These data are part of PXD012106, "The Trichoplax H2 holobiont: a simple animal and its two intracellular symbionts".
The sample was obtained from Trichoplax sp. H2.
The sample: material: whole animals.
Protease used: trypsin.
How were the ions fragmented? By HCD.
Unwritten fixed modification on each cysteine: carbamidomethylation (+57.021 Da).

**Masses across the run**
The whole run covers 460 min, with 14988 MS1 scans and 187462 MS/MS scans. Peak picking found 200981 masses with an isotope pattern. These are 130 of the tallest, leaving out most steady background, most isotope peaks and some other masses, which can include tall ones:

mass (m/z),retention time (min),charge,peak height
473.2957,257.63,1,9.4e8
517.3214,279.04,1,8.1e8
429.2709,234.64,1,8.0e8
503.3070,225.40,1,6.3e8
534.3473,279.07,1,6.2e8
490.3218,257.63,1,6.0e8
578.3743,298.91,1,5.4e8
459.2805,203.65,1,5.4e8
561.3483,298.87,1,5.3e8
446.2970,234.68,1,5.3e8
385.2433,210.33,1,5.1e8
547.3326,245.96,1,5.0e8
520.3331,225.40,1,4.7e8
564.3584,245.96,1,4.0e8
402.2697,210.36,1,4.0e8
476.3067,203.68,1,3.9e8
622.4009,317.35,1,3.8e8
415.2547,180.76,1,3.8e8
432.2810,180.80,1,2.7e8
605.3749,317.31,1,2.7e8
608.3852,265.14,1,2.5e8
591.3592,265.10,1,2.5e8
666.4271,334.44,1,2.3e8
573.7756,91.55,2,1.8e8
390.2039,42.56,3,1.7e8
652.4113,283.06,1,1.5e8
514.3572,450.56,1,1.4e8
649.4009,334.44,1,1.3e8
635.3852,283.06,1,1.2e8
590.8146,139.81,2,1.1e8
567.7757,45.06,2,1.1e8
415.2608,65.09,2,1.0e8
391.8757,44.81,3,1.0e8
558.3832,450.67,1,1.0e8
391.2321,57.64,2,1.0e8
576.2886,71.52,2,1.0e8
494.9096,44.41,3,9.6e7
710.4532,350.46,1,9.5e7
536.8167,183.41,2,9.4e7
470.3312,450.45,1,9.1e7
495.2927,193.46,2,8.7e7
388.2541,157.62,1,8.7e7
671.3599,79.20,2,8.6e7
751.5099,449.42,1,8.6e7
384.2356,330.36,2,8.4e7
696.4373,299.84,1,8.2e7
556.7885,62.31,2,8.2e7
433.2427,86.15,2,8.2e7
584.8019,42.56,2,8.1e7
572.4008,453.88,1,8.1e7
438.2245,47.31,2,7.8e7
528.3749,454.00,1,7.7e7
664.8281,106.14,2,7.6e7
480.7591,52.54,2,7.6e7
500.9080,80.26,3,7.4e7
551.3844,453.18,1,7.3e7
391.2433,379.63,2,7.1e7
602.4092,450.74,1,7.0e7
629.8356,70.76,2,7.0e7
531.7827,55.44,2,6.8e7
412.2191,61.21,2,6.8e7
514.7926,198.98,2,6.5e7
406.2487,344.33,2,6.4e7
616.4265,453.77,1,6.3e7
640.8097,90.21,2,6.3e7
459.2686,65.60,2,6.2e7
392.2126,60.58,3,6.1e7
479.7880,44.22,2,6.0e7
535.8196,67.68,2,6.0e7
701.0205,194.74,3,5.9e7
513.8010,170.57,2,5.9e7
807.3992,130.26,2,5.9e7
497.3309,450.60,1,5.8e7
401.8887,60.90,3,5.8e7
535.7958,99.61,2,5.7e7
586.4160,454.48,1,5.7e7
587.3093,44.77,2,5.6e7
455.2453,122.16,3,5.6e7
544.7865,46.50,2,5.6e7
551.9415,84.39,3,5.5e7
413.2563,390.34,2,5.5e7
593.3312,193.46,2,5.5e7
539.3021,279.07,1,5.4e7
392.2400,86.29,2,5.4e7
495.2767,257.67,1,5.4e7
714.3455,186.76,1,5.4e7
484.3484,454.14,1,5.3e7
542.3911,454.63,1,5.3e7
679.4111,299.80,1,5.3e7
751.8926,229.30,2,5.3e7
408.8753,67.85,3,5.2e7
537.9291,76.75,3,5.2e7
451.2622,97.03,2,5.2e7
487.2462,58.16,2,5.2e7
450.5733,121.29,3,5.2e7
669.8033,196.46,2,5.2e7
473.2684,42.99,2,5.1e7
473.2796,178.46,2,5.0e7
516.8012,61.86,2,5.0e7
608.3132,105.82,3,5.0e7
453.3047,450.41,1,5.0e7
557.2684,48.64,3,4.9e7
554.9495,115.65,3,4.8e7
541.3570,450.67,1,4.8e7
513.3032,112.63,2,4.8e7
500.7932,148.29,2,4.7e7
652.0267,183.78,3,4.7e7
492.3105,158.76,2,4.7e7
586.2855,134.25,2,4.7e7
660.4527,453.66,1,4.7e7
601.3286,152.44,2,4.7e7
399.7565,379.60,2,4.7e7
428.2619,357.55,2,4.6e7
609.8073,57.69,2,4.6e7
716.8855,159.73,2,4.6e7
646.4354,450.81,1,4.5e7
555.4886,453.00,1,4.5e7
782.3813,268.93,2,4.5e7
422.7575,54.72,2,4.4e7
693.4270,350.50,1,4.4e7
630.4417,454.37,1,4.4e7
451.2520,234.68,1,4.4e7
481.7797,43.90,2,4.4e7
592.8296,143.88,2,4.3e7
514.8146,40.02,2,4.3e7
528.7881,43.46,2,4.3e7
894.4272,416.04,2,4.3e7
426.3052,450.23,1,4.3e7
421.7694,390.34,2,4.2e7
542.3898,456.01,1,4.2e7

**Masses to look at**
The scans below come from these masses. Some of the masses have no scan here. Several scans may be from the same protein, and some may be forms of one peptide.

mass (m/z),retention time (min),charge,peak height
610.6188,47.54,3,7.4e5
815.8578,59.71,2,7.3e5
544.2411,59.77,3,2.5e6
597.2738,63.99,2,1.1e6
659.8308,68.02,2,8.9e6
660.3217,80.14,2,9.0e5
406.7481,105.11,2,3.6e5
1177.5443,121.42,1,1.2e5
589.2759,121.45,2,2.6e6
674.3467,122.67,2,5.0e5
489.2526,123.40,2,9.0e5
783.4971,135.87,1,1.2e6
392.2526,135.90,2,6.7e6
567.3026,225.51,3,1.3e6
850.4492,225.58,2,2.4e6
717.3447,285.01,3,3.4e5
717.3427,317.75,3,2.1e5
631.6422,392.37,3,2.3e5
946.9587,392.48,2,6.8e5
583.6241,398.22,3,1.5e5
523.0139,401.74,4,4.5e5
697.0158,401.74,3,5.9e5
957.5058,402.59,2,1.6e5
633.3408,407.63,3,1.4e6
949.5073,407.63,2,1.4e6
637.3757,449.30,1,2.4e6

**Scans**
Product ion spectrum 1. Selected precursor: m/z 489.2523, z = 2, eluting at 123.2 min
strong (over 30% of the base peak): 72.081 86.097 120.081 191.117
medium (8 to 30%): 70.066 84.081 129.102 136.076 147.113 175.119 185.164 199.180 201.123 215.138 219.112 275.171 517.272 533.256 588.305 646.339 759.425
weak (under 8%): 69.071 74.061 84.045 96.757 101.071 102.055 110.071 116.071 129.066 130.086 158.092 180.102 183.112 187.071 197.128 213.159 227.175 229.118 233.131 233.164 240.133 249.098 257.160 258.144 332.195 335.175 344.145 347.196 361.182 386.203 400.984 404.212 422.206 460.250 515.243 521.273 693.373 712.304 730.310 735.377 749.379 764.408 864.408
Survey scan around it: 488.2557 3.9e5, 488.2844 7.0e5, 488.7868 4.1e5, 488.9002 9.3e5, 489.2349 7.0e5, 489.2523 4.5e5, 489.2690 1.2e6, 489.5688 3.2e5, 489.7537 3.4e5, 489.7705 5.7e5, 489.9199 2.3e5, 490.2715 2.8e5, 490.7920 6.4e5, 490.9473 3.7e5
Explained peaks: 147.113 = y1+; 335.175 = y3+; 422.206 = y4+; 521.273 = y5+; 749.379 = y7+; 864.408 = y8+; 229.118 = b2+; 344.145 = b3+; 129.102 = y1-H2O+; 130.086 = y1-NH3+; 201.123 = a2+; 72.081 = Imm-V; 84.081 = Imm-K-NH3; 86.097 = Imm-L/I
Putative IDs:
- IDDIVSGMK - almost certain
Protein: T-complex protein 1 subunit gamma (TRIADDRAFT_50033, B3RS97, Trichoplax adhaerens)

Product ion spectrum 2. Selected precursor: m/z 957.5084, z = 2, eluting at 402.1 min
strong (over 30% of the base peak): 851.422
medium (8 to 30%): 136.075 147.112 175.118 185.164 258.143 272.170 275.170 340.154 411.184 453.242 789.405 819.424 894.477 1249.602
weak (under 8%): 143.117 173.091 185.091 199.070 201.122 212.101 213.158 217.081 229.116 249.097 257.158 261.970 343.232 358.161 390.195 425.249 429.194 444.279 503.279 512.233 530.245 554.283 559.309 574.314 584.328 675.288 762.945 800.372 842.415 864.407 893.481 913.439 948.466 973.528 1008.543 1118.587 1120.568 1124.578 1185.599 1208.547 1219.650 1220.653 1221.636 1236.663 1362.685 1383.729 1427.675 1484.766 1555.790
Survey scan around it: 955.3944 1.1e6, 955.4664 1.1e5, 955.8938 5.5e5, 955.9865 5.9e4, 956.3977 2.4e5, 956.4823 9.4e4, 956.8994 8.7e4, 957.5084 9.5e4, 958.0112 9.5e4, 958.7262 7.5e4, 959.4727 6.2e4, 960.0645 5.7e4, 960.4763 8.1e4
Explained peaks: 147.112 = y1+; 275.170 = y2+; 390.195 = y3+; 503.279 = y4+; 574.314 = y5+; 789.405 = y7+; 973.528 = y9+; 1120.568 = y10+; 1249.602 = y11+; 1362.685 = y12+; 851.422 = y17++; 213.158 = b2+; 257.158 = y2-H2O+; 258.143 = y2-NH3+; 1185.599 = y11-CH4SO+; 819.424 = y17-CH4SO++; 842.415 = y17-H2O++; 185.164 = a2+; 201.122 = internal-LS; 212.101 = internal-PGG; 229.116 = internal-LD; 453.242 = internal-PGGGAI
Putative IDs:
- LVPGGGAIEM[Oxidation]ALSQALDQK - almost certain
Protein: T-complex protein 1 subunit gamma (TRIADDRAFT_50033, B3RS97, Trichoplax adhaerens)

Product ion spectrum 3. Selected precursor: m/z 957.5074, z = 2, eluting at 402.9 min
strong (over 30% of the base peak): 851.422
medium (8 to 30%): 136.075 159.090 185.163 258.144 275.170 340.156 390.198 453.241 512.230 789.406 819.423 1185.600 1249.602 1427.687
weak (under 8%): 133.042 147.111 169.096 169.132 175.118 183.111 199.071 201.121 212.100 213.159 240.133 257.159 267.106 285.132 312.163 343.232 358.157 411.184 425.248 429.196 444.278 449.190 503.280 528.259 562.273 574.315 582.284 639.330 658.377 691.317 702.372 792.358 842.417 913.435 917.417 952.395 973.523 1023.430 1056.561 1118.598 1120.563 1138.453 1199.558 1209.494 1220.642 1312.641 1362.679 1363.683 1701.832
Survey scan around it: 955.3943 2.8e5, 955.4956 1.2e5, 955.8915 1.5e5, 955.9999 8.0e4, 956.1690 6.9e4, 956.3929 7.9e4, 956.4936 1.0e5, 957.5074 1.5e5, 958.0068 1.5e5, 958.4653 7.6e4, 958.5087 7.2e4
Same precursor as scan 2. Recurring here: scan 2's y4+, y5+, y7+, y9+, y10+, y11+, y12+ and y17++.
Explained peaks: 147.111 = y1+; 275.170 = y2+; 390.198 = y3+; 503.280 = y4+; 574.315 = y5+; 702.372 = y6+; 789.406 = y7+; 973.523 = y9+; 1120.563 = y10+; 1249.602 = y11+; 1362.679 = y12+; 1701.832 = y17+; 851.422 = y17++; 213.159 = b2+; 257.159 = y2-H2O+; 258.144 = y2-NH3+; 1056.561 = y10-CH4SO+; 1185.600 = y11-CH4SO+; 819.423 = y17-CH4SO++; 842.417 = y17-H2O++; 185.163 = a2+; 183.111 = internal-LS-H2O; 201.121 = internal-LS; 212.100 = internal-PGG; 340.156 = internal-PGGGA; 453.241 = internal-PGGGAI; 1363.683 = y12+ isotope
Putative IDs:
- LVPGGGAIEM[Oxidation]ALSQALDQK - almost certain
Protein: T-complex protein 1 subunit gamma (TRIADDRAFT_50033, B3RS97, Trichoplax adhaerens)

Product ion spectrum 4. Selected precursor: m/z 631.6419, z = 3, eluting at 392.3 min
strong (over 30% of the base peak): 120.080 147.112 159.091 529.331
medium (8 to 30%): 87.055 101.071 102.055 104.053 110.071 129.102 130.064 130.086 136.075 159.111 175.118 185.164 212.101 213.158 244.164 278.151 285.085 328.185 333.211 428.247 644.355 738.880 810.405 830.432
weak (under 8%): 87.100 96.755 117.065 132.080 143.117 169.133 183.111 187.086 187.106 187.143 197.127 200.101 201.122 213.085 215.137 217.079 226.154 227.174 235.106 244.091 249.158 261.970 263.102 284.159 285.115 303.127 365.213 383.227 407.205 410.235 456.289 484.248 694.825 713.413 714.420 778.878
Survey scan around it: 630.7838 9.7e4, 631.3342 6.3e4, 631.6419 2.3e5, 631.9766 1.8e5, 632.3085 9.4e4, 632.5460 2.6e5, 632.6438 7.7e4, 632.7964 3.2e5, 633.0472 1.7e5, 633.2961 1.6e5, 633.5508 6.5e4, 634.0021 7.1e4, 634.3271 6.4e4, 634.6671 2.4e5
Explained peaks: 147.112 = y1+; 333.211 = y3+; 529.331 = y5+; 644.355 = y6+; 830.432 = y7+; 213.158 = b2+; 328.185 = b3+; 129.102 = y1-H2O+; 130.086 = y1-NH3+; 407.205 = y7-NH3++; 185.164 = a2+; 159.111 = internal-VS-CO; 169.133 = internal-PV-CO; 187.106 = internal-VS; 197.127 = internal-PV; 213.085 = internal-DP; 235.106 = internal-FD-CO; 244.091 = internal-NE; 263.102 = internal-FD; 284.159 = internal-PVS; 383.227 = internal-PVSV; 87.055 = Imm-N; 102.055 = Imm-E; 104.053 = Imm-M; 120.080 = Imm-F; 159.091 = Imm-W
Putative IDs:
- IVDMNEFDVWDPVSVK - highly likely
Protein: T-complex protein 1 subunit gamma (TRIADDRAFT_50033, B3RS97, Trichoplax adhaerens)

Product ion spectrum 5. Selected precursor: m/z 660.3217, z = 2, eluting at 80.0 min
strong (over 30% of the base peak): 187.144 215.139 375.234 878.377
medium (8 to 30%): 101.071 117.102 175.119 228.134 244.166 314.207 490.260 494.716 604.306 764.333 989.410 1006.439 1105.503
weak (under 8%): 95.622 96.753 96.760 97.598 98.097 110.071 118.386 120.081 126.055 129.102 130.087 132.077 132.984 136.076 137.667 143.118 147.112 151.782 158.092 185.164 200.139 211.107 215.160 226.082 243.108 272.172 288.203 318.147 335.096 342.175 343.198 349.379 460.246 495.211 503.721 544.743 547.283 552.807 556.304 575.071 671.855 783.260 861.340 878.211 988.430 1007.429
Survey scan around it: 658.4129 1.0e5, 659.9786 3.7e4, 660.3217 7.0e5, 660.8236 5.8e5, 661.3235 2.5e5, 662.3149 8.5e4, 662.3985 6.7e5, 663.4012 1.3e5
Explained peaks: 175.119 = y1+; 288.203 = y2+; 375.234 = y3+; 490.260 = y4+; 547.283 = y5+; 604.306 = y6+; 764.333 = y7+; 878.377 = y8+; 1006.439 = y9+; 503.721 = y9++; 1105.503 = y10+; 215.139 = b2+; 314.207 = b3+; 556.304 = b5+; 158.092 = y1-NH3+; 988.430 = y9-H2O+; 989.410 = y9-NH3+; 494.716 = y9-H2O++; 495.211 = y9-NH3++; 544.743 = y10-NH3++; 187.144 = a2+; 200.139 = internal-VQ-CO; 228.134 = internal-VQ; 243.108 = internal-QN; 342.175 = internal-VQN; 101.071 = Imm-Q
Putative IDs:
- TLVQNCGGN[Deamidated]SIR - almost certain
Protein: T-complex protein 1 subunit gamma (TRIADDRAFT_50033, B3RS97, Trichoplax adhaerens)

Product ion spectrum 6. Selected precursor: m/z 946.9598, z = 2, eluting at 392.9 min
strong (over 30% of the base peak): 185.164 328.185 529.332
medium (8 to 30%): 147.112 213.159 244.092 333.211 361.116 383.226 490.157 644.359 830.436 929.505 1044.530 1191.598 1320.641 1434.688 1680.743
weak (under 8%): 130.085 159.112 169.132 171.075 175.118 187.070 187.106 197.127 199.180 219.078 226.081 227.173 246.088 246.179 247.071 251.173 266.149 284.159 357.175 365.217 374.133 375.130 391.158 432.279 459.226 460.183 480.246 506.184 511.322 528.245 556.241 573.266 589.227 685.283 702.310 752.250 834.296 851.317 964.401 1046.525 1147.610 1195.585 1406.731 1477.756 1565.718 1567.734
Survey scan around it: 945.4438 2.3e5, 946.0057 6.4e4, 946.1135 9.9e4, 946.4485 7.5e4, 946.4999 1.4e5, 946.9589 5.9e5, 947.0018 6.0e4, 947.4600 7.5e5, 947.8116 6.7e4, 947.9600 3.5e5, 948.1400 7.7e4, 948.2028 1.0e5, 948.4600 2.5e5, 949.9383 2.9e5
Same neutral mass as scan 4, in a different charge state. Shared peaks include that scan's b2+, b3+, y1+, y3+, y5+, y6+ and y7+.
Explained peaks: 147.112 = y1+; 246.179 = y2+; 333.211 = y3+; 432.279 = y4+; 529.332 = y5+; 644.359 = y6+; 830.436 = y7+; 929.505 = y8+; 1044.530 = y9+; 1191.598 = y10+; 1320.641 = y11+; 1434.688 = y12+; 1565.718 = y13+; 1680.743 = y14+; 213.159 = b2+; 328.185 = b3+; 459.226 = b4+; 573.266 = b5+; 702.310 = b6+; 964.401 = b8+; 130.085 = y1-NH3+; 511.322 = y5-H2O+; 556.241 = b5-NH3+; 685.283 = b6-NH3+; 185.164 = a2+; 159.112 = internal-VS-CO; 169.132 = internal-PV-CO; 187.106 = internal-VS; 197.127 = internal-PV; 219.078 = internal-DM-CO; 226.081 = internal-NE-H2O; 244.092 = internal-NE; 246.088 = internal-MN; 247.071 = internal-DM; 266.149 = internal-PVS-H2O; 284.159 = internal-PVS; 361.116 = internal-DMN; 375.130 = internal-MNE; 383.226 = internal-PVSV; 391.158 = internal-NEF; 460.183 = internal-VDMN; 490.157 = internal-DMNE; 506.184 = internal-NEFD
Putative IDs:
- IVDMNEFDVWDPVSVK - almost certain
Protein: T-complex protein 1 subunit gamma (TRIADDRAFT_50033, B3RS97, Trichoplax adhaerens)

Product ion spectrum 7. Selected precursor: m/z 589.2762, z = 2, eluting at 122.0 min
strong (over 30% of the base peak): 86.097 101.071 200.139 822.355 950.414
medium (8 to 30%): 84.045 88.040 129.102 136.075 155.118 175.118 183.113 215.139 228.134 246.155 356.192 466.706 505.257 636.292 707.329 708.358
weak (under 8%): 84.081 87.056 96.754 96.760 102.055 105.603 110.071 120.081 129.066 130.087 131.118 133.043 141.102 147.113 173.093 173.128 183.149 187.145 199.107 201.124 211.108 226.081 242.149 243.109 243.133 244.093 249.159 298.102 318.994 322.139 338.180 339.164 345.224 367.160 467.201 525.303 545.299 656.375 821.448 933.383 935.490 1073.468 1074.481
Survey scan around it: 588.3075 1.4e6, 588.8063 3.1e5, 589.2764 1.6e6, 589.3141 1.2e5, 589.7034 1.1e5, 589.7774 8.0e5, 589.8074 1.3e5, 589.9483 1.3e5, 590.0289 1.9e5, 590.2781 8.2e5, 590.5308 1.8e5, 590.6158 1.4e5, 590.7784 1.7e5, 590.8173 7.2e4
Explained peaks: 175.118 = y1+; 246.155 = y2+; 345.224 = y3+; 505.257 = y4+; 636.292 = y5+; 707.329 = y6+; 822.355 = y7+; 950.414 = y8+; 228.134 = b2+; 356.192 = b3+; 933.383 = y8-NH3+; 466.706 = y8-H2O++; 467.201 = y8-NH3++; 211.108 = b2-NH3+; 338.180 = b3-H2O+; 339.164 = b3-NH3+; 87.056 = a1+; 200.139 = a2+; 242.149 = internal-LQ; 244.093 = internal-QD; 84.045 = Imm-Q-NH3; 86.097 = Imm-L/I; 88.040 = Imm-D; 101.071 = Imm-Q; 133.043 = Imm-C(cam)
Putative IDs:
- NLQDAMCVAR - almost certain
Protein: T-complex protein 1 subunit gamma (TRIADDRAFT_50033, B3RS97, Trichoplax adhaerens)

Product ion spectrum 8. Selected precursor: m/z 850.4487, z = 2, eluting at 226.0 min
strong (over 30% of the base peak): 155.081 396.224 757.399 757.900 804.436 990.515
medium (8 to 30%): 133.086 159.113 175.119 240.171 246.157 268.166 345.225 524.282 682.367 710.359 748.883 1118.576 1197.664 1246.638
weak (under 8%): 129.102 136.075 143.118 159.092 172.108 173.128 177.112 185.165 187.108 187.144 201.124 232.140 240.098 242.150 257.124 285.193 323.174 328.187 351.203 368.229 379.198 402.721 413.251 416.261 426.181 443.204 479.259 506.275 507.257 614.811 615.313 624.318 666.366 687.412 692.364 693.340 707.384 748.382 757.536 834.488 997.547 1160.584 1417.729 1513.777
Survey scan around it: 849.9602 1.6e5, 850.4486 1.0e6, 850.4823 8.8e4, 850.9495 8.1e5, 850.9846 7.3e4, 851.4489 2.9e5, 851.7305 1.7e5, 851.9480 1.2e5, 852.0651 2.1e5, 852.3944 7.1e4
Explained peaks: 175.119 = y1+; 246.157 = y2+; 345.225 = y3+; 416.261 = y4+; 707.384 = y6+; 804.436 = y7+; 402.721 = y7++; 990.515 = y8+; 1118.576 = y9+; 1246.638 = y10+; 757.399 = y13++; 187.108 = b2+; 615.313 = y10-NH3++; 748.883 = y13-NH3++; 323.174 = b4-H2O+; 159.113 = a2+; 155.081 = internal-PG; 242.150 = internal-IQ; 257.124 = internal-QQ; 268.166 = internal-PGI; 396.224 = internal-PGIQ; 443.204 = internal-QQW; 524.282 = internal-PGIQQ; 710.359 = internal-PGIQQW; 136.075 = Imm-Y; 159.092 = Imm-W; 757.900 = y13++ isotope
Putative IDs:
- SVPGIQQWPYQAVAR - almost certain
Protein: T-complex protein 1 subunit gamma (TRIADDRAFT_50033, B3RS97, Trichoplax adhaerens)

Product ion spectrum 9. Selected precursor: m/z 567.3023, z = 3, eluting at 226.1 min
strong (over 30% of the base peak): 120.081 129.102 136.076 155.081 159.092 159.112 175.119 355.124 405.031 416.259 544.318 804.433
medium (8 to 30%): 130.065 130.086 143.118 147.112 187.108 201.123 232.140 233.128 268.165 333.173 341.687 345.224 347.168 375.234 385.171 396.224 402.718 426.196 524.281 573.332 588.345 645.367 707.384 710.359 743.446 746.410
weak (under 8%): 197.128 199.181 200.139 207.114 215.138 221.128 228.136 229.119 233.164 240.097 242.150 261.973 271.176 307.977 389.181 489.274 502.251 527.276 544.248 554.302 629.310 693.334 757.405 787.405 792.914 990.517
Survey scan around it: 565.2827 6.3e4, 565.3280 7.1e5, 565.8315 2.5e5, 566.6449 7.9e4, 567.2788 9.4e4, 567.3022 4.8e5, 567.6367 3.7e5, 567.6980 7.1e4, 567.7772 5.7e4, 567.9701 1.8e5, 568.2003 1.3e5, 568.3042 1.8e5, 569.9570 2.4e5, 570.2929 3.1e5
The same neutral mass as scan 8, at another charge and at about the same time. The peaks in common include scan 8's y1+, y3+, y4+, y6+, y7+, y7++, y8+ and y13++.
Explained peaks: 175.119 = y1+; 345.224 = y3+; 416.259 = y4+; 544.318 = y5+; 707.384 = y6+; 804.433 = y7+; 402.718 = y7++; 990.517 = y8+; 757.405 = y13++; 187.108 = b2+; 787.405 = y7-NH3+; 159.112 = a2+; 155.081 = internal-PG; 197.128 = internal-VP; 242.150 = internal-IQ; 268.165 = internal-PGI; 389.181 = internal-PYQ; 396.224 = internal-PGIQ; 524.281 = internal-PGIQQ; 710.359 = internal-PGIQQW; 136.076 = Imm-Y; 159.092 = Imm-W
Putative IDs:
- SVPGIQQWPYQAVAR - almost certain
Protein: T-complex protein 1 subunit gamma (TRIADDRAFT_50033, B3RS97, Trichoplax adhaerens)

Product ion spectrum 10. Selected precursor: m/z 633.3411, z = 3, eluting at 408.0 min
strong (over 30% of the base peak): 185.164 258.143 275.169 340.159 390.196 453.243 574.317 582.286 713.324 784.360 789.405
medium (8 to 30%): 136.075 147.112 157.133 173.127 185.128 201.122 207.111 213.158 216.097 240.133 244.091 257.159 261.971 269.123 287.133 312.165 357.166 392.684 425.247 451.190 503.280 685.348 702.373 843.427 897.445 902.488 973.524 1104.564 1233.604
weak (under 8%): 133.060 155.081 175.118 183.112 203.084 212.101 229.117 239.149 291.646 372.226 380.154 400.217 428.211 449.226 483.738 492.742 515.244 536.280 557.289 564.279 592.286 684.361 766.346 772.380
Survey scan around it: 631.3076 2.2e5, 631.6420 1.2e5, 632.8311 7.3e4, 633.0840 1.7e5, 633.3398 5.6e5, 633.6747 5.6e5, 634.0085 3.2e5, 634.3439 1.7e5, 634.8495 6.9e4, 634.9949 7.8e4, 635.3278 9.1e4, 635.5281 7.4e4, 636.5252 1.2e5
Relative to scan 3, the neutral mass is about 16.00 Da lighter. The peaks in common include that scan's y1+, y2+, y3+, y4+, y5+, y6+, y7+ and y9+. Moved by the same mass, divided by the ion's charge: that scan's y10+ to 1104.564, y11+ to 1233.604, y17++ to 843.427.
Explained peaks: 147.112 = y1+; 275.169 = y2+; 390.196 = y3+; 503.280 = y4+; 574.317 = y5+; 702.373 = y6+; 789.405 = y7+; 902.488 = y8+; 973.524 = y9+; 1104.564 = y10+; 1233.604 = y11+; 843.427 = y17++; 213.158 = b2+; 257.159 = y2-H2O+; 258.143 = y2-NH3+; 557.289 = y5-NH3+; 684.361 = y6-H2O+; 685.348 = y6-NH3+; 772.380 = y7-NH3+; 185.164 = a2+; 155.081 = internal-PG; 157.133 = internal-AI-CO; 173.127 = internal-LS-CO; 183.112 = internal-LS-H2O; 185.128 = internal-AI; 201.122 = internal-LS; 203.084 = internal-MA; 212.101 = internal-PGG; 216.097 = internal-SQ; 229.117 = internal-LD; 244.091 = internal-DQ; 269.123 = internal-PGGG; 287.133 = internal-SQA; 340.159 = internal-PGGGA; 400.217 = internal-ALSQ; 428.211 = internal-QALD; 453.243 = internal-PGGGAI
Putative IDs:
- LVPGGGAIEMALSQALDQK - almost certain
Protein: T-complex protein 1 subunit gamma (TRIADDRAFT_50033, B3RS97, Trichoplax adhaerens)

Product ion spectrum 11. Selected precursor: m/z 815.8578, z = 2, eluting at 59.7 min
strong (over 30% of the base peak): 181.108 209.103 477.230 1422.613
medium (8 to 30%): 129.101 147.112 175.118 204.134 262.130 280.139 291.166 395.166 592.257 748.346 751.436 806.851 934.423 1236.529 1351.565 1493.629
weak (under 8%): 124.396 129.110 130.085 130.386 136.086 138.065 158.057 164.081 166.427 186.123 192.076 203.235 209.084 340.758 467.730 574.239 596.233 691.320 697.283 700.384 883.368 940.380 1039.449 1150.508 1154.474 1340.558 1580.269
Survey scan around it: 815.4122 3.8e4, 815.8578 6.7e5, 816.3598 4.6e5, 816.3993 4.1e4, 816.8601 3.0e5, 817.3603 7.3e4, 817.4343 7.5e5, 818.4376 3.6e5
Explained peaks: 147.112 = y1+; 204.134 = y2+; 291.166 = y3+; 477.230 = y5+; 592.257 = y6+; 691.320 = y7+; 748.346 = y8+; 934.423 = y9+; 1236.529 = y12+; 1351.565 = y13+; 1422.613 = y14+; 1493.629 = y15+; 209.103 = b2+; 280.139 = b3+; 395.166 = b4+; 596.233 = b6+; 697.283 = b7+; 883.368 = b8+; 940.380 = b9+; 1039.449 = b10+; 1154.474 = b11+; 1340.558 = b13+; 129.101 = y1-H2O+; 130.085 = y1-NH3+; 186.123 = y2-H2O+; 574.239 = y6-H2O+; 262.130 = b3-H2O+; 181.108 = a2+; 806.851 = p-H2O++
Putative IDs:
- HAADSNTWGVDGESGK - almost certain
Protein: T-complex protein 1 subunit gamma (TRIADDRAFT_50033, B3RS97, Trichoplax adhaerens)

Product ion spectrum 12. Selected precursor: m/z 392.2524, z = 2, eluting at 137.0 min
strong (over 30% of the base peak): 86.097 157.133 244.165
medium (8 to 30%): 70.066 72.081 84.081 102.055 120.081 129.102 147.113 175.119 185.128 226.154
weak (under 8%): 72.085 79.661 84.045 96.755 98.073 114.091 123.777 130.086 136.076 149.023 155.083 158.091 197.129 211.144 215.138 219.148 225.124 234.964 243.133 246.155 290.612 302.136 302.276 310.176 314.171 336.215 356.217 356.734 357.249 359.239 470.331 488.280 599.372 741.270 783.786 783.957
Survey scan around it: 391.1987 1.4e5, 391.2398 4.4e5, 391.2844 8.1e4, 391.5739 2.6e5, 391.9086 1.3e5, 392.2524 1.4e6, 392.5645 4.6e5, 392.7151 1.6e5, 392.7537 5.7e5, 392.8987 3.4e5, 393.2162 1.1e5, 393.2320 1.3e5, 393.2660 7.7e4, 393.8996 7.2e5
Explained peaks: 147.113 = y1+; 244.165 = y2+; 357.249 = y3+; 470.331 = y4+; 599.372 = y5+; 356.734 = y6++; 185.128 = b2+; 314.171 = b3+; 129.102 = y1-H2O+; 130.086 = y1-NH3+; 226.154 = y2-H2O+; 157.133 = a2+; 211.144 = internal-IP; 215.138 = internal-LE-CO; 225.124 = internal-LE-H2O; 243.133 = internal-LE; 356.217 = internal-LEI; 70.066 = Imm-P; 84.045 = Imm-E-H2O; 84.081 = Imm-K-NH3; 86.097 = Imm-L/I; 102.055 = Imm-E
Putative IDs:
- ALEIIPK - almost certain
Protein: T-complex protein 1 subunit gamma (TRIADDRAFT_50033, B3RS97, Trichoplax adhaerens)

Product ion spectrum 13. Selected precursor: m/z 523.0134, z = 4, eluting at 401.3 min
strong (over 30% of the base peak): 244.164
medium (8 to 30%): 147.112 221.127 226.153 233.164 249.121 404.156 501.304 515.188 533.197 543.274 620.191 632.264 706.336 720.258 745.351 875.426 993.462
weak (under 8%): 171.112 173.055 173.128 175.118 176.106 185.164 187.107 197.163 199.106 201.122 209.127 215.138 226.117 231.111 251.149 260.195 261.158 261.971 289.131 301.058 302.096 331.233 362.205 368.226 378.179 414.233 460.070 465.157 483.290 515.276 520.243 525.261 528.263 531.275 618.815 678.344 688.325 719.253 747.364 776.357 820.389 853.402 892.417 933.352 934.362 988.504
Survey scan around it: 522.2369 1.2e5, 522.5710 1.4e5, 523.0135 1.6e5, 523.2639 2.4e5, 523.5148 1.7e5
Explained peaks: 147.112 = y1+; 244.164 = y2+; 776.357 = y6+; 875.426 = y7+; 988.504 = y8+; 618.815 = y10++; 414.233 = b4+; 543.274 = b5+; 706.336 = b6+; 853.402 = b7+; 226.153 = y2-H2O+; 199.106 = b4-NH3++; 525.261 = b5-H2O+; 688.325 = b6-H2O+; 515.276 = a5+; 678.344 = a6+; 302.096 = internal-GDE; 362.205 = internal-TFI; 404.156 = internal-CKD; 465.157 = internal-GDEY; 533.197 = internal-ECKD
Putative IDs:
- KIGDEYFTFIVECKDPK - almost certain
Protein: T-complex protein 1 subunit gamma (TRIADDRAFT_50033, B3RS97, Trichoplax adhaerens)

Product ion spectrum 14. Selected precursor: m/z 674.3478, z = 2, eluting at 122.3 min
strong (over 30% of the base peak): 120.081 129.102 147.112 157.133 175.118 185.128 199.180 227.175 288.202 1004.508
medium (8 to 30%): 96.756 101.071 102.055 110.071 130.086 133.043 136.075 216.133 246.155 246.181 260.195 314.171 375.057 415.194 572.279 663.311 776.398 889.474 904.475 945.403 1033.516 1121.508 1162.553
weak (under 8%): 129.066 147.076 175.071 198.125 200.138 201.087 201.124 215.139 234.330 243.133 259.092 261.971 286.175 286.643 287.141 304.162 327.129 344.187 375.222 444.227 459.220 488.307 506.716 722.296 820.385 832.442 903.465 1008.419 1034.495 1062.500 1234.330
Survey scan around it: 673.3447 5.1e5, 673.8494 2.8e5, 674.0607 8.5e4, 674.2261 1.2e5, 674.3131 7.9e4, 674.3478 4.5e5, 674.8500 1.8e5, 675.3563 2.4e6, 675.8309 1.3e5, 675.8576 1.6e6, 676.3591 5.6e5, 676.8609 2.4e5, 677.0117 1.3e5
Explained peaks: 175.118 = y1+; 304.162 = y2+; 663.311 = y5+; 776.398 = y6+; 889.474 = y7+; 1004.508 = y8+; 129.066 = b2+; 344.187 = b4+; 459.220 = b5+; 101.071 = a2+; 102.055 = Imm-E
Putative IDs:
- GASKDILMEVER - highly likely
Protein: T-complex protein 1 subunit gamma (TRIADDRAFT_50033, B3RS97, Trichoplax adhaerens)
Likely co-fragmented peptide: ALEEANTELEVK, charge 2, m/z 673.35; its peaks: 147.112 = y1+; 185.128 = b2+; 246.181 = y2+; 314.171 = b3+; 375.222 = y3+; 488.307 = y4+; 832.442 = y7+

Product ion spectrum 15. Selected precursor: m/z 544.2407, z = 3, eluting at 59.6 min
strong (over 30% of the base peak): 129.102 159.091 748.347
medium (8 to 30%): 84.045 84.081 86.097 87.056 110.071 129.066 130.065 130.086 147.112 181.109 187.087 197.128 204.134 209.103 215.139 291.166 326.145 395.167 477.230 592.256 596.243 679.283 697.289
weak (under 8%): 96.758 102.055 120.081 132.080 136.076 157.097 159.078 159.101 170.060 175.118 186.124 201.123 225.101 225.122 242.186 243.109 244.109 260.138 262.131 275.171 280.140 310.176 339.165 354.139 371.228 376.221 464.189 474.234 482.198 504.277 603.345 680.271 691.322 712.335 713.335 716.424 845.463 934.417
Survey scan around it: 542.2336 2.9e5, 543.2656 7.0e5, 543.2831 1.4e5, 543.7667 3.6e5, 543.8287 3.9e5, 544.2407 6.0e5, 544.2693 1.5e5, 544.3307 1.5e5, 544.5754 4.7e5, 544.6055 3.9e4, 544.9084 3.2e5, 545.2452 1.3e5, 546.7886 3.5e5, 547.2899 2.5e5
Same neutral mass as scan 11, in a different charge state and at about the same time. Shared peaks include that scan's y1+, y2+, y3+, y5+, y6+, y7+, y8+ and y9+.
Explained peaks: 147.112 = y1+; 204.134 = y2+; 291.166 = y3+; 477.230 = y5+; 592.256 = y6+; 691.322 = y7+; 748.347 = y8+; 934.417 = y9+; 209.103 = b2+; 280.140 = b3+; 395.167 = b4+; 482.198 = b5+; 596.243 = b6+; 697.289 = b7+; 129.102 = y1-H2O+; 130.086 = y1-NH3+; 186.124 = y2-H2O+; 262.131 = b3-H2O+; 464.189 = b5-H2O+; 679.283 = b7-H2O+; 181.109 = a2+; 157.097 = internal-GV; 244.109 = internal-WG; 84.045 = Imm-E-H2O; 84.081 = Imm-K-NH3; 87.056 = Imm-N; 102.055 = Imm-E; 110.071 = Imm-H; 159.091 = Imm-W
Putative IDs:
- HAADSNTWGVDGESGK - almost certain
Protein: T-complex protein 1 subunit gamma (TRIADDRAFT_50033, B3RS97, Trichoplax adhaerens)

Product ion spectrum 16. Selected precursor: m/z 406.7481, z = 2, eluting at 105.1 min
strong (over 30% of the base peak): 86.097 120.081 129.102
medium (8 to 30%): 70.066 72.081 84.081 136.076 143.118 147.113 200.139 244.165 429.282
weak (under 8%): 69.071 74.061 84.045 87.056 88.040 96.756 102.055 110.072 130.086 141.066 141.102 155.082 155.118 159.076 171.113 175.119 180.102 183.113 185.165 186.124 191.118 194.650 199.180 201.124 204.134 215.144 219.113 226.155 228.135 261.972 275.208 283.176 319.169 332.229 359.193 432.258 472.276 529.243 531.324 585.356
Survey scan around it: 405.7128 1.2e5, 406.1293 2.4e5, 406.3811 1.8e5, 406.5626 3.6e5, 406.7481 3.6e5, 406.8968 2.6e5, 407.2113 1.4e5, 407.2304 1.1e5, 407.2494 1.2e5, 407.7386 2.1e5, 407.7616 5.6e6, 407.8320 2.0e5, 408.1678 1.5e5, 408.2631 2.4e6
Explained peaks: 147.113 = y1+; 244.165 = y2+; 359.193 = y3+; 472.276 = y4+; 585.356 = y5+; 228.135 = b2+; 129.102 = y1-H2O+; 130.086 = y1-NH3+; 226.155 = y2-H2O+; 87.056 = a1+; 200.139 = a2+; 70.066 = Imm-P; 84.081 = Imm-K-NH3; 86.097 = Imm-L/I; 88.040 = Imm-D
Putative IDs:
- NIIIDPK - almost certain
Protein: T-complex protein 1 subunit gamma (TRIADDRAFT_50033, B3RS97, Trichoplax adhaerens)

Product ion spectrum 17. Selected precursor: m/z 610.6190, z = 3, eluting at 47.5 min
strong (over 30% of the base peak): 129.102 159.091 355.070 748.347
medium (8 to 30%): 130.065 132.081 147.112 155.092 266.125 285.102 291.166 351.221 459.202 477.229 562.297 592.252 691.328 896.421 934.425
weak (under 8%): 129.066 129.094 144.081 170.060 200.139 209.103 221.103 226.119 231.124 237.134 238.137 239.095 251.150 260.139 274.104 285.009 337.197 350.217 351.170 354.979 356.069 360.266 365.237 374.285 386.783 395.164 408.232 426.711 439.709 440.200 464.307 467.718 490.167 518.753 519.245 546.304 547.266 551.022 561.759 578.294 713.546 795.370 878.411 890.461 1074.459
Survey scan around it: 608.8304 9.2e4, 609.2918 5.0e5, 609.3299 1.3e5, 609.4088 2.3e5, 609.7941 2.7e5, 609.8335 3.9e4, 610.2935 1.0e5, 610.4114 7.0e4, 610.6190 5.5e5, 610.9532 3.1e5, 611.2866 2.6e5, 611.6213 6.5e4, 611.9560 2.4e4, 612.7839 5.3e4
Compared with scan 11, the neutral mass is about 199.13 Da heavier. Recurring here: scan 11's y1+, y3+, y5+, y6+, y7+, y8+ and y9+. Moved by the same mass: scan 11's b2+ to 408.232 (b4+ here), b6+ to 795.370 (b8+ here), b7+ to 896.421 (b9+ here).
Explained peaks: 147.112 = y1+; 291.166 = y3+; 477.229 = y5+; 592.252 = y6+; 691.328 = y7+; 748.347 = y8+; 934.425 = y9+; 467.718 = y9++; 200.139 = b2+; 337.197 = b3+; 408.232 = b4+; 795.370 = b8+; 896.421 = b9+; 129.102 = y1-H2O+; 459.202 = y9-NH3++; 878.411 = b9-H2O+; 439.709 = b9-H2O++; 440.200 = b9-NH3++; 209.103 = internal-HA; 274.104 = internal-ADS; 395.164 = internal-HAAD; 159.091 = Imm-W
Putative IDs:
- AKHAADSNTWGVDGESGK - almost certain
Protein: T-complex protein 1 subunit gamma (TRIADDRAFT_50033, B3RS97, Trichoplax adhaerens)

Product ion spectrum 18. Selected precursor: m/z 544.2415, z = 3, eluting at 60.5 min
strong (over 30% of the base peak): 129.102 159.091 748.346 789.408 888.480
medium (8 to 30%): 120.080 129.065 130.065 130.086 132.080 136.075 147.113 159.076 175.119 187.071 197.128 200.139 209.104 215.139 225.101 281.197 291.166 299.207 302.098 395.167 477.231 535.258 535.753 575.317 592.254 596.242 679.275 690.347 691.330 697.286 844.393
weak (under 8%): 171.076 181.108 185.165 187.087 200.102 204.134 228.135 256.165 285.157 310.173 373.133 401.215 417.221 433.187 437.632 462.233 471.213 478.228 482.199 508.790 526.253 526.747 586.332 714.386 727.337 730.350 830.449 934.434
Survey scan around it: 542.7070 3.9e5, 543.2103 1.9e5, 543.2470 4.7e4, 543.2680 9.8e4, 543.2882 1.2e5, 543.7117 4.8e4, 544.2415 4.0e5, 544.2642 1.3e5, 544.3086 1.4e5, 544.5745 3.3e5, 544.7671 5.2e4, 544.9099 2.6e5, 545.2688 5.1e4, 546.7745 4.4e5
Same neutral mass as scan 11, at another charge. Recurring here: that scan's y1+, y2+, y3+, y5+, y6+, y7+, y8+ and y9+.
Explained peaks: 147.113 = y1+; 204.134 = y2+; 291.166 = y3+; 477.231 = y5+; 592.254 = y6+; 691.330 = y7+; 748.346 = y8+; 934.434 = y9+; 209.104 = b2+; 395.167 = b4+; 482.199 = b5+; 596.242 = b6+; 697.286 = b7+; 129.102 = y1-H2O+; 130.086 = y1-NH3+; 679.275 = b7-H2O+; 433.187 = b8-H2O++; 181.108 = a2+; 302.098 = internal-DGE; 159.091 = Imm-W
Putative IDs:
- HAADSNTWGVDGESGK - almost certain
Protein: T-complex protein 1 subunit gamma (TRIADDRAFT_50033, B3RS97, Trichoplax adhaerens)

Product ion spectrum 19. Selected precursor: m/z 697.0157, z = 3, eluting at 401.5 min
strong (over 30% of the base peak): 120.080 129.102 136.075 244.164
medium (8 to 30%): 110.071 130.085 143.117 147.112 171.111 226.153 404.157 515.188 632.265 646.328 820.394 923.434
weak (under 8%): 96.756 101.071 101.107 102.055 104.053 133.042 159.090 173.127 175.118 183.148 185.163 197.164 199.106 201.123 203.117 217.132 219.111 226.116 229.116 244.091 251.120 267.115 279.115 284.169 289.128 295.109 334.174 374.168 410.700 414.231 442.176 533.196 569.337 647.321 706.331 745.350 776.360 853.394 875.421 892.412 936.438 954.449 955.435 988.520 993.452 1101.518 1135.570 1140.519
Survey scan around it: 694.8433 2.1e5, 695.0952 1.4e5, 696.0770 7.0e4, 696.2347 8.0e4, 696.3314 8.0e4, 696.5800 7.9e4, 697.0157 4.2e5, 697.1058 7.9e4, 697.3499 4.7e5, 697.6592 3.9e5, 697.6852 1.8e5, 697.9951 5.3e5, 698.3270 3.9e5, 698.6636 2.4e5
Same neutral mass as scan 13, at another charge and at about the same time. Recurring here: that scan's b4+, b6+, b7+, y1+, y2+, y6+, y7+ and y8+.
Explained peaks: 147.112 = y1+; 244.164 = y2+; 647.321 = y5+; 776.360 = y6+; 875.421 = y7+; 988.520 = y8+; 1135.570 = y9+; 414.231 = b4+; 706.331 = b6+; 853.394 = b7+; 954.449 = b8+; 1101.518 = b9+; 923.434 = b15++; 129.102 = y1-H2O+; 130.085 = y1-NH3+; 226.153 = y2-H2O+; 199.106 = b4-NH3++; 936.438 = b8-H2O+; 101.107 = a1+; 143.117 = internal-IG-CO; 171.111 = internal-IG; 201.123 = internal-VE-CO; 229.116 = internal-VE; 289.128 = internal-CK; 404.157 = internal-CKD; 533.196 = internal-ECKD; 102.055 = Imm-E; 120.080 = Imm-F; 133.042 = Imm-C(cam); 136.075 = Imm-Y
Putative IDs:
- KIGDEYFTFIVECKDPK - almost certain
Protein: T-complex protein 1 subunit gamma (TRIADDRAFT_50033, B3RS97, Trichoplax adhaerens)

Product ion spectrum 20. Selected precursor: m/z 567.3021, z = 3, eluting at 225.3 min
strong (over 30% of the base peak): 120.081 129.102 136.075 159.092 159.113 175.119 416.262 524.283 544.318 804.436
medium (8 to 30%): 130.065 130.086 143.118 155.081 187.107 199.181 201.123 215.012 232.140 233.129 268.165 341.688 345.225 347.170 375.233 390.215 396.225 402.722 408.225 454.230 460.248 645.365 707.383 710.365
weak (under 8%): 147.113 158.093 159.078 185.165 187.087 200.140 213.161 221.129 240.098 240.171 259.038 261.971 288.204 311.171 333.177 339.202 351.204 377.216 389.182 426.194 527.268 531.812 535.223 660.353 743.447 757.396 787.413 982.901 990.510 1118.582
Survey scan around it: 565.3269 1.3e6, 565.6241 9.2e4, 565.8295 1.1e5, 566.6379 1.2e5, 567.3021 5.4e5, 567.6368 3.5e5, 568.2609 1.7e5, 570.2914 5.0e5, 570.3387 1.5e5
The same precursor as scan 9. Recurring here: that scan's y3+, y4+, y5+, y6+, y7+, y7++, y8+ and y13++.
Explained peaks: 175.119 = y1+; 345.225 = y3+; 416.262 = y4+; 544.318 = y5+; 707.383 = y6+; 804.436 = y7+; 402.722 = y7++; 990.510 = y8+; 1118.582 = y9+; 757.396 = y13++; 187.107 = b2+; 158.093 = y1-NH3+; 787.413 = y7-NH3+; 159.113 = a2+; 155.081 = internal-PG; 268.165 = internal-PGI; 389.182 = internal-PYQ; 396.225 = internal-PGIQ; 524.283 = internal-PGIQQ; 710.365 = internal-PGIQQW; 136.075 = Imm-Y; 159.092 = Imm-W
Putative IDs:
- SVPGIQQWPYQAVAR - almost certain
Protein: T-complex protein 1 subunit gamma (TRIADDRAFT_50033, B3RS97, Trichoplax adhaerens)

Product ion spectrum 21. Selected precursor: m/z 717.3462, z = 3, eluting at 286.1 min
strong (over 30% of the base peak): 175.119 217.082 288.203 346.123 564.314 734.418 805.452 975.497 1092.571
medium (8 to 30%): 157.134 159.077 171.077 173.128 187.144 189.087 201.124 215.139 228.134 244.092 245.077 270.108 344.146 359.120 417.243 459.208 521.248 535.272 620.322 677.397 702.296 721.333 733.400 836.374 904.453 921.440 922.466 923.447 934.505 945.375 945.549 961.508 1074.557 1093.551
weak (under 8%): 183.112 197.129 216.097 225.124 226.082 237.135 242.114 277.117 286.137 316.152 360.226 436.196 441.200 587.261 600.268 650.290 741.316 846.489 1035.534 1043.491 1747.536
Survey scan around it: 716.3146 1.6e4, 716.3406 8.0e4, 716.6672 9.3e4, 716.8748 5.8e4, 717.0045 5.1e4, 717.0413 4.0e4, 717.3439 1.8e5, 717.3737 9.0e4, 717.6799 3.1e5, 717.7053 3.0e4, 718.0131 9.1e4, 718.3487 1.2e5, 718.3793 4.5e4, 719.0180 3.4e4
Explained peaks: 175.119 = y1+; 288.203 = y2+; 417.243 = y3+; 564.314 = y4+; 677.397 = y5+; 734.418 = y6+; 805.452 = y7+; 934.505 = y8+; 1035.534 = y9+; 1092.571 = y10+; 217.082 = b2+; 346.123 = b3+; 459.208 = b4+; 587.261 = b5+; 702.296 = b6+; 945.375 = b8+; 1074.557 = y10-H2O+; 441.200 = b4-H2O+; 189.087 = a2+; 159.077 = internal-GT; 216.097 = internal-QD-CO; 244.092 = internal-QD; 245.077 = internal-DE; 277.117 = internal-FE; 286.137 = internal-DIG; 359.120 = internal-DQD
Putative IDs:
- TDELQDQDIGTEAGLFEIR - almost certain
Protein: T-complex protein 1 subunit gamma (TRIADDRAFT_50033, B3RS97, Trichoplax adhaerens)

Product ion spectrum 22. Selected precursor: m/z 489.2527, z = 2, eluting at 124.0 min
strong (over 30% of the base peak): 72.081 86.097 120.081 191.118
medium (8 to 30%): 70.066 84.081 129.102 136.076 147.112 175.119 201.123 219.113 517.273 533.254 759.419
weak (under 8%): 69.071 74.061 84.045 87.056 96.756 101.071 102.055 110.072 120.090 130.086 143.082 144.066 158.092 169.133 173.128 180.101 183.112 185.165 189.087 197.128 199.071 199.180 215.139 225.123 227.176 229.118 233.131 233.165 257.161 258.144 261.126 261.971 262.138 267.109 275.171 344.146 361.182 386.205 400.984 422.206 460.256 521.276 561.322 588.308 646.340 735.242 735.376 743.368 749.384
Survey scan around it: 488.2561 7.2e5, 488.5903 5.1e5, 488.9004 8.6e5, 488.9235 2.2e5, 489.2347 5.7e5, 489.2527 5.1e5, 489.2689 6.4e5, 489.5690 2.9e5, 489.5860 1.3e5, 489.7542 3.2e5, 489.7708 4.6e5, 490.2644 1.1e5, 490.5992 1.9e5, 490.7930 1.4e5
Same precursor as scan 1. Shared peaks include that scan's b2+, b3+, y1+, y4+, y5+ and y7+.
Explained peaks: 147.112 = y1+; 422.206 = y4+; 521.276 = y5+; 749.384 = y7+; 229.118 = b2+; 344.146 = b3+; 129.102 = y1-H2O+; 130.086 = y1-NH3+; 261.126 = y2-NH3+; 201.123 = a2+; 72.081 = Imm-V; 84.081 = Imm-K-NH3; 86.097 = Imm-L/I
Putative IDs:
- IDDIVSGMK - almost certain
Protein: T-complex protein 1 subunit gamma (TRIADDRAFT_50033, B3RS97, Trichoplax adhaerens)

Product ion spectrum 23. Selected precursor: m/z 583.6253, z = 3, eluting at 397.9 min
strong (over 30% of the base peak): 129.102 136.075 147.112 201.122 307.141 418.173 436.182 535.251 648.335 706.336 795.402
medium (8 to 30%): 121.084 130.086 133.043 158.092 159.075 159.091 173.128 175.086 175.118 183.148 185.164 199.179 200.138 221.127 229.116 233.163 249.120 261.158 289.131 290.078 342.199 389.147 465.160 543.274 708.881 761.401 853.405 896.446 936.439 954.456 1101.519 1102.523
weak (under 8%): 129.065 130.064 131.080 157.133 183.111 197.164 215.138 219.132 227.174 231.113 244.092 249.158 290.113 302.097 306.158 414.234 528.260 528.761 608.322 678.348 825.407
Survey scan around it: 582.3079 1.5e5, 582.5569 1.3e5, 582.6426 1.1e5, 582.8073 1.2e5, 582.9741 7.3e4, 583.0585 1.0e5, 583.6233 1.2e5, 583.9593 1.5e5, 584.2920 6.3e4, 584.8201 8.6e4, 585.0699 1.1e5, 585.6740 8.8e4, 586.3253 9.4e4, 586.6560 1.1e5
Compared with scan 13, the neutral mass is about 340.17 Da lighter. The peaks in common include scan 13's b4+, b5+, b6+, b7+ and y1+. Shifted by that mass: that scan's y6+ to 436.182 (y3+ here), y7+ to 535.251 (y4+ here), y8+ to 648.335 (y5+ here).
Explained peaks: 147.112 = y1+; 307.141 = y2+; 436.182 = y3+; 535.251 = y4+; 648.335 = y5+; 795.402 = y6+; 896.446 = y7+; 414.234 = b4+; 543.274 = b5+; 706.336 = b6+; 853.405 = b7+; 954.456 = b8+; 1101.519 = b9+; 129.102 = y1-H2O+; 130.086 = y1-NH3+; 289.131 = y2-H2O+; 290.113 = y2-NH3+; 418.173 = y3-H2O+; 936.439 = b8-H2O+; 825.407 = a7+; 201.122 = internal-VE-CO; 221.127 = internal-FT-CO; 229.116 = internal-VE; 231.113 = internal-FT-H2O; 233.163 = internal-FI-CO; 249.120 = internal-FT; 261.158 = internal-FI; 290.078 = internal-EC; 302.097 = internal-GDE; 342.199 = internal-IVE; 389.147 = internal-VEC; 465.160 = internal-GDEY; 133.043 = Imm-C(cam); 136.075 = Imm-Y; 1102.523 = b9+ isotope
Putative IDs:
- KIGDEYFTFIVECK - almost certain
Protein: T-complex protein 1 subunit gamma (TRIADDRAFT_50033, B3RS97, Trichoplax adhaerens)

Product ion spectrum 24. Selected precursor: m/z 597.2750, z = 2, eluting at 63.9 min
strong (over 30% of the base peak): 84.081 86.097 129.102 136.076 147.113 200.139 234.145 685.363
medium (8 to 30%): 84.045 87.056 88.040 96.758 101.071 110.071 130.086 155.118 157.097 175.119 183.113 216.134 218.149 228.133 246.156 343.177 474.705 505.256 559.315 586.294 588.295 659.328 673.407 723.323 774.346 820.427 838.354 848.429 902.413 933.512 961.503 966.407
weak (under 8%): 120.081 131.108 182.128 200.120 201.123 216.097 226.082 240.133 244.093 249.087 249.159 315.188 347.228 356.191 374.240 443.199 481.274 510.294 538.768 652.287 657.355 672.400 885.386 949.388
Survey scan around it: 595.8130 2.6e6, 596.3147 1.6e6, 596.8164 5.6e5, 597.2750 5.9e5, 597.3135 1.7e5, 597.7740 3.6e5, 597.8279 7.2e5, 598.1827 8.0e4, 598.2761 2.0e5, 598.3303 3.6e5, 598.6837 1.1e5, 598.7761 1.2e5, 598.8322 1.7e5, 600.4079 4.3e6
Against scan 7, this peptide measures about 16.00 Da heavier. The peaks in common include scan 7's b2+, b3+, y1+, y2+ and y4+. Moved by the same mass: that scan's y5+ to 652.287, y6+ to 723.323, y7+ to 838.354, y8+ to 966.407.
Explained peaks: 175.119 = y1+; 246.156 = y2+; 505.256 = y4+; 652.287 = y5+; 723.323 = y6+; 838.354 = y7+; 966.407 = y8+; 228.133 = b2+; 356.191 = b3+; 659.328 = y6-CH4SO+; 902.413 = y8-CH4SO+; 949.388 = y8-NH3+; 474.705 = y8-H2O++; 87.056 = a1+; 200.139 = a2+; 84.045 = Imm-Q-NH3; 86.097 = Imm-L/I; 88.040 = Imm-D; 101.071 = Imm-Q
Putative IDs:
- NLQDAM[Oxidation]CVAR - almost certain
Protein: T-complex protein 1 subunit gamma (TRIADDRAFT_50033, B3RS97, Trichoplax adhaerens)

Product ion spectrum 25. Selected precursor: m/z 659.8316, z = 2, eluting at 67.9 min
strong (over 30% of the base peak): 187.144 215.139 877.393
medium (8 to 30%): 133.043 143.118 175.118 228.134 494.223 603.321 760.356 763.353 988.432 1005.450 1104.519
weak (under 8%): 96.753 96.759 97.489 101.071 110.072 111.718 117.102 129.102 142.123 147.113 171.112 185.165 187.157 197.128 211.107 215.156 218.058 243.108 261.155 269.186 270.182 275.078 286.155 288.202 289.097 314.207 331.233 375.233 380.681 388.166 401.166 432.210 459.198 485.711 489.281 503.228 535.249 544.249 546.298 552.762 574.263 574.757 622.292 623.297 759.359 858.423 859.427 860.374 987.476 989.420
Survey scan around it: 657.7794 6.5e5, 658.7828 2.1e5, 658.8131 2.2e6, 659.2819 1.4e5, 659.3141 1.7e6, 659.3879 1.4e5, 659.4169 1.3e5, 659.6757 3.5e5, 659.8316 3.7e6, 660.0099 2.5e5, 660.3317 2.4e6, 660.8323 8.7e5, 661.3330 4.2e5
Compared with scan 5, this peptide measures about 0.98 Da lighter. Shared peaks include that scan's b2+, b3+, y1+, y2+ and y3+. Shifted by that mass: scan 5's y4+ to 489.281, y5+ to 546.298, y6+ to 603.321, y7+ to 763.353, y8+ to 877.393.
Explained peaks: 175.118 = y1+; 288.202 = y2+; 375.233 = y3+; 489.281 = y4+; 546.298 = y5+; 603.321 = y6+; 763.353 = y7+; 877.393 = y8+; 1005.450 = y9+; 503.228 = y9++; 1104.519 = y10+; 552.762 = y10++; 215.139 = b2+; 314.207 = b3+; 860.374 = y8-NH3+; 988.432 = y9-NH3+; 494.223 = y9-H2O++; 544.249 = y10-NH3++; 197.128 = b2-H2O+; 187.144 = a2+; 218.058 = internal-CG; 228.134 = internal-VQ; 243.108 = internal-QN; 275.078 = internal-NC; 101.071 = Imm-Q; 133.043 = Imm-C(cam)
Putative IDs:
- TLVQNCGGNSIR - almost certain
Protein: T-complex protein 1 subunit gamma (TRIADDRAFT_50033, B3RS97, Trichoplax adhaerens)
Likely co-fragmented peptide: GLCGAVHSSICR, charge 2, m/z 658.81; its peaks: 171.112 = b2+; 388.166 = b4+; 459.198 = b5+; 622.292 = y5+; 759.359 = y6+; 858.423 = y7+

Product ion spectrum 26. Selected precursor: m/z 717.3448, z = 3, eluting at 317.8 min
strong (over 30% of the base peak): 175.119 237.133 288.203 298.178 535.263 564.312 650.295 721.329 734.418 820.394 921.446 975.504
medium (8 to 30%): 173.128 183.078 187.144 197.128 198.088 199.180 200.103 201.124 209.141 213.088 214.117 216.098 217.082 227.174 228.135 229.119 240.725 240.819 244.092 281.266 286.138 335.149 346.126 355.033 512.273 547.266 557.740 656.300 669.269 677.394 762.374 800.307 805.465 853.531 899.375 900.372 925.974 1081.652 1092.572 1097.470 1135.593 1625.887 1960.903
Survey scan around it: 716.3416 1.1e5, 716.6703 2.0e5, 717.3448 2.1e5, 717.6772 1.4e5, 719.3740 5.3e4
Same precursor as scan 21, but 32 min later. Shared peaks include scan 21's b3+, y1+, y2+, y4+, y5+, y6+, y7+ and y10+.
Explained peaks: 175.119 = y1+; 288.203 = y2+; 564.312 = y4+; 677.394 = y5+; 734.418 = y6+; 805.465 = y7+; 1092.572 = y10+; 217.082 = b2+; 346.126 = b3+; 1097.470 = b10-H2O+; 286.138 = internal-DIG
Putative IDs:
- TDELQDQDIGTEAGLFEIR - almost certain
Protein: T-complex protein 1 subunit gamma (TRIADDRAFT_50033, B3RS97, Trichoplax adhaerens)

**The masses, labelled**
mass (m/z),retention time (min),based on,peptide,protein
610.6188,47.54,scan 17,AKHAADSNTWGVDGESGK,T-complex protein 1 subunit gamma (B3RS97)
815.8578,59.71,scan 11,HAADSNTWGVDGESGK,T-complex protein 1 subunit gamma (B3RS97)
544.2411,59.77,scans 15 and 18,HAADSNTWGVDGESGK,T-complex protein 1 subunit gamma (B3RS97)
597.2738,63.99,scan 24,NLQDAM[Oxidation]CVAR,T-complex protein 1 subunit gamma (B3RS97)
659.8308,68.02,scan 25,TLVQNCGGNSIR,T-complex protein 1 subunit gamma (B3RS97)
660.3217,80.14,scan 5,TLVQNCGGN[Deamidated]SIR,T-complex protein 1 subunit gamma (B3RS97)
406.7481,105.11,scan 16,NIIIDPK,T-complex protein 1 subunit gamma (B3RS97)
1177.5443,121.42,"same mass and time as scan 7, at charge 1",NLQDAMCVAR,T-complex protein 1 subunit gamma (B3RS97)
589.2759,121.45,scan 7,NLQDAMCVAR,T-complex protein 1 subunit gamma (B3RS97)
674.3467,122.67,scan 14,GASKDILMEVER,T-complex protein 1 subunit gamma (B3RS97)
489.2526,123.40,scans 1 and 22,IDDIVSGMK,T-complex protein 1 subunit gamma (B3RS97)
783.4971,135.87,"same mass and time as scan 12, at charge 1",ALEIIPK,T-complex protein 1 subunit gamma (B3RS97)
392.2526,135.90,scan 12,ALEIIPK,T-complex protein 1 subunit gamma (B3RS97)
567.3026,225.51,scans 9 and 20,SVPGIQQWPYQAVAR,T-complex protein 1 subunit gamma (B3RS97)
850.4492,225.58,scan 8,SVPGIQQWPYQAVAR,T-complex protein 1 subunit gamma (B3RS97)
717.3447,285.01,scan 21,TDELQDQDIGTEAGLFEIR,T-complex protein 1 subunit gamma (B3RS97)
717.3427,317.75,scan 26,TDELQDQDIGTEAGLFEIR,T-complex protein 1 subunit gamma (B3RS97)
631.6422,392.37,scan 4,IVDMNEFDVWDPVSVK,T-complex protein 1 subunit gamma (B3RS97)
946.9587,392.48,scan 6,IVDMNEFDVWDPVSVK,T-complex protein 1 subunit gamma (B3RS97)
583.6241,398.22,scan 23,KIGDEYFTFIVECK,T-complex protein 1 subunit gamma (B3RS97)
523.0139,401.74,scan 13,KIGDEYFTFIVECKDPK,T-complex protein 1 subunit gamma (B3RS97)
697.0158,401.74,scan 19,KIGDEYFTFIVECKDPK,T-complex protein 1 subunit gamma (B3RS97)
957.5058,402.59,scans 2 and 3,LVPGGGAIEM[Oxidation]ALSQALDQK,T-complex protein 1 subunit gamma (B3RS97)
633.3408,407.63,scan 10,LVPGGGAIEMALSQALDQK,T-complex protein 1 subunit gamma (B3RS97)
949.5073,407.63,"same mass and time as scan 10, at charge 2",LVPGGGAIEMALSQALDQK,T-complex protein 1 subunit gamma (B3RS97)
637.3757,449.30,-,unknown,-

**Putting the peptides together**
- Scans 1, 2, 3, 4, 5, 6, 7, 8, 9, 10, 11, 12, 13, 14, 15, 16, 17, 18, 19, 20, 21, 22, 23, 24, 25 and 26: 14 peptides of T-complex protein 1 subunit gamma (TRIADDRAFT_50033, B3RS97, Trichoplax adhaerens). These scans cover residues 334-369, 377-424, 427-460, 467-500 and 517-525 of its 537 residues.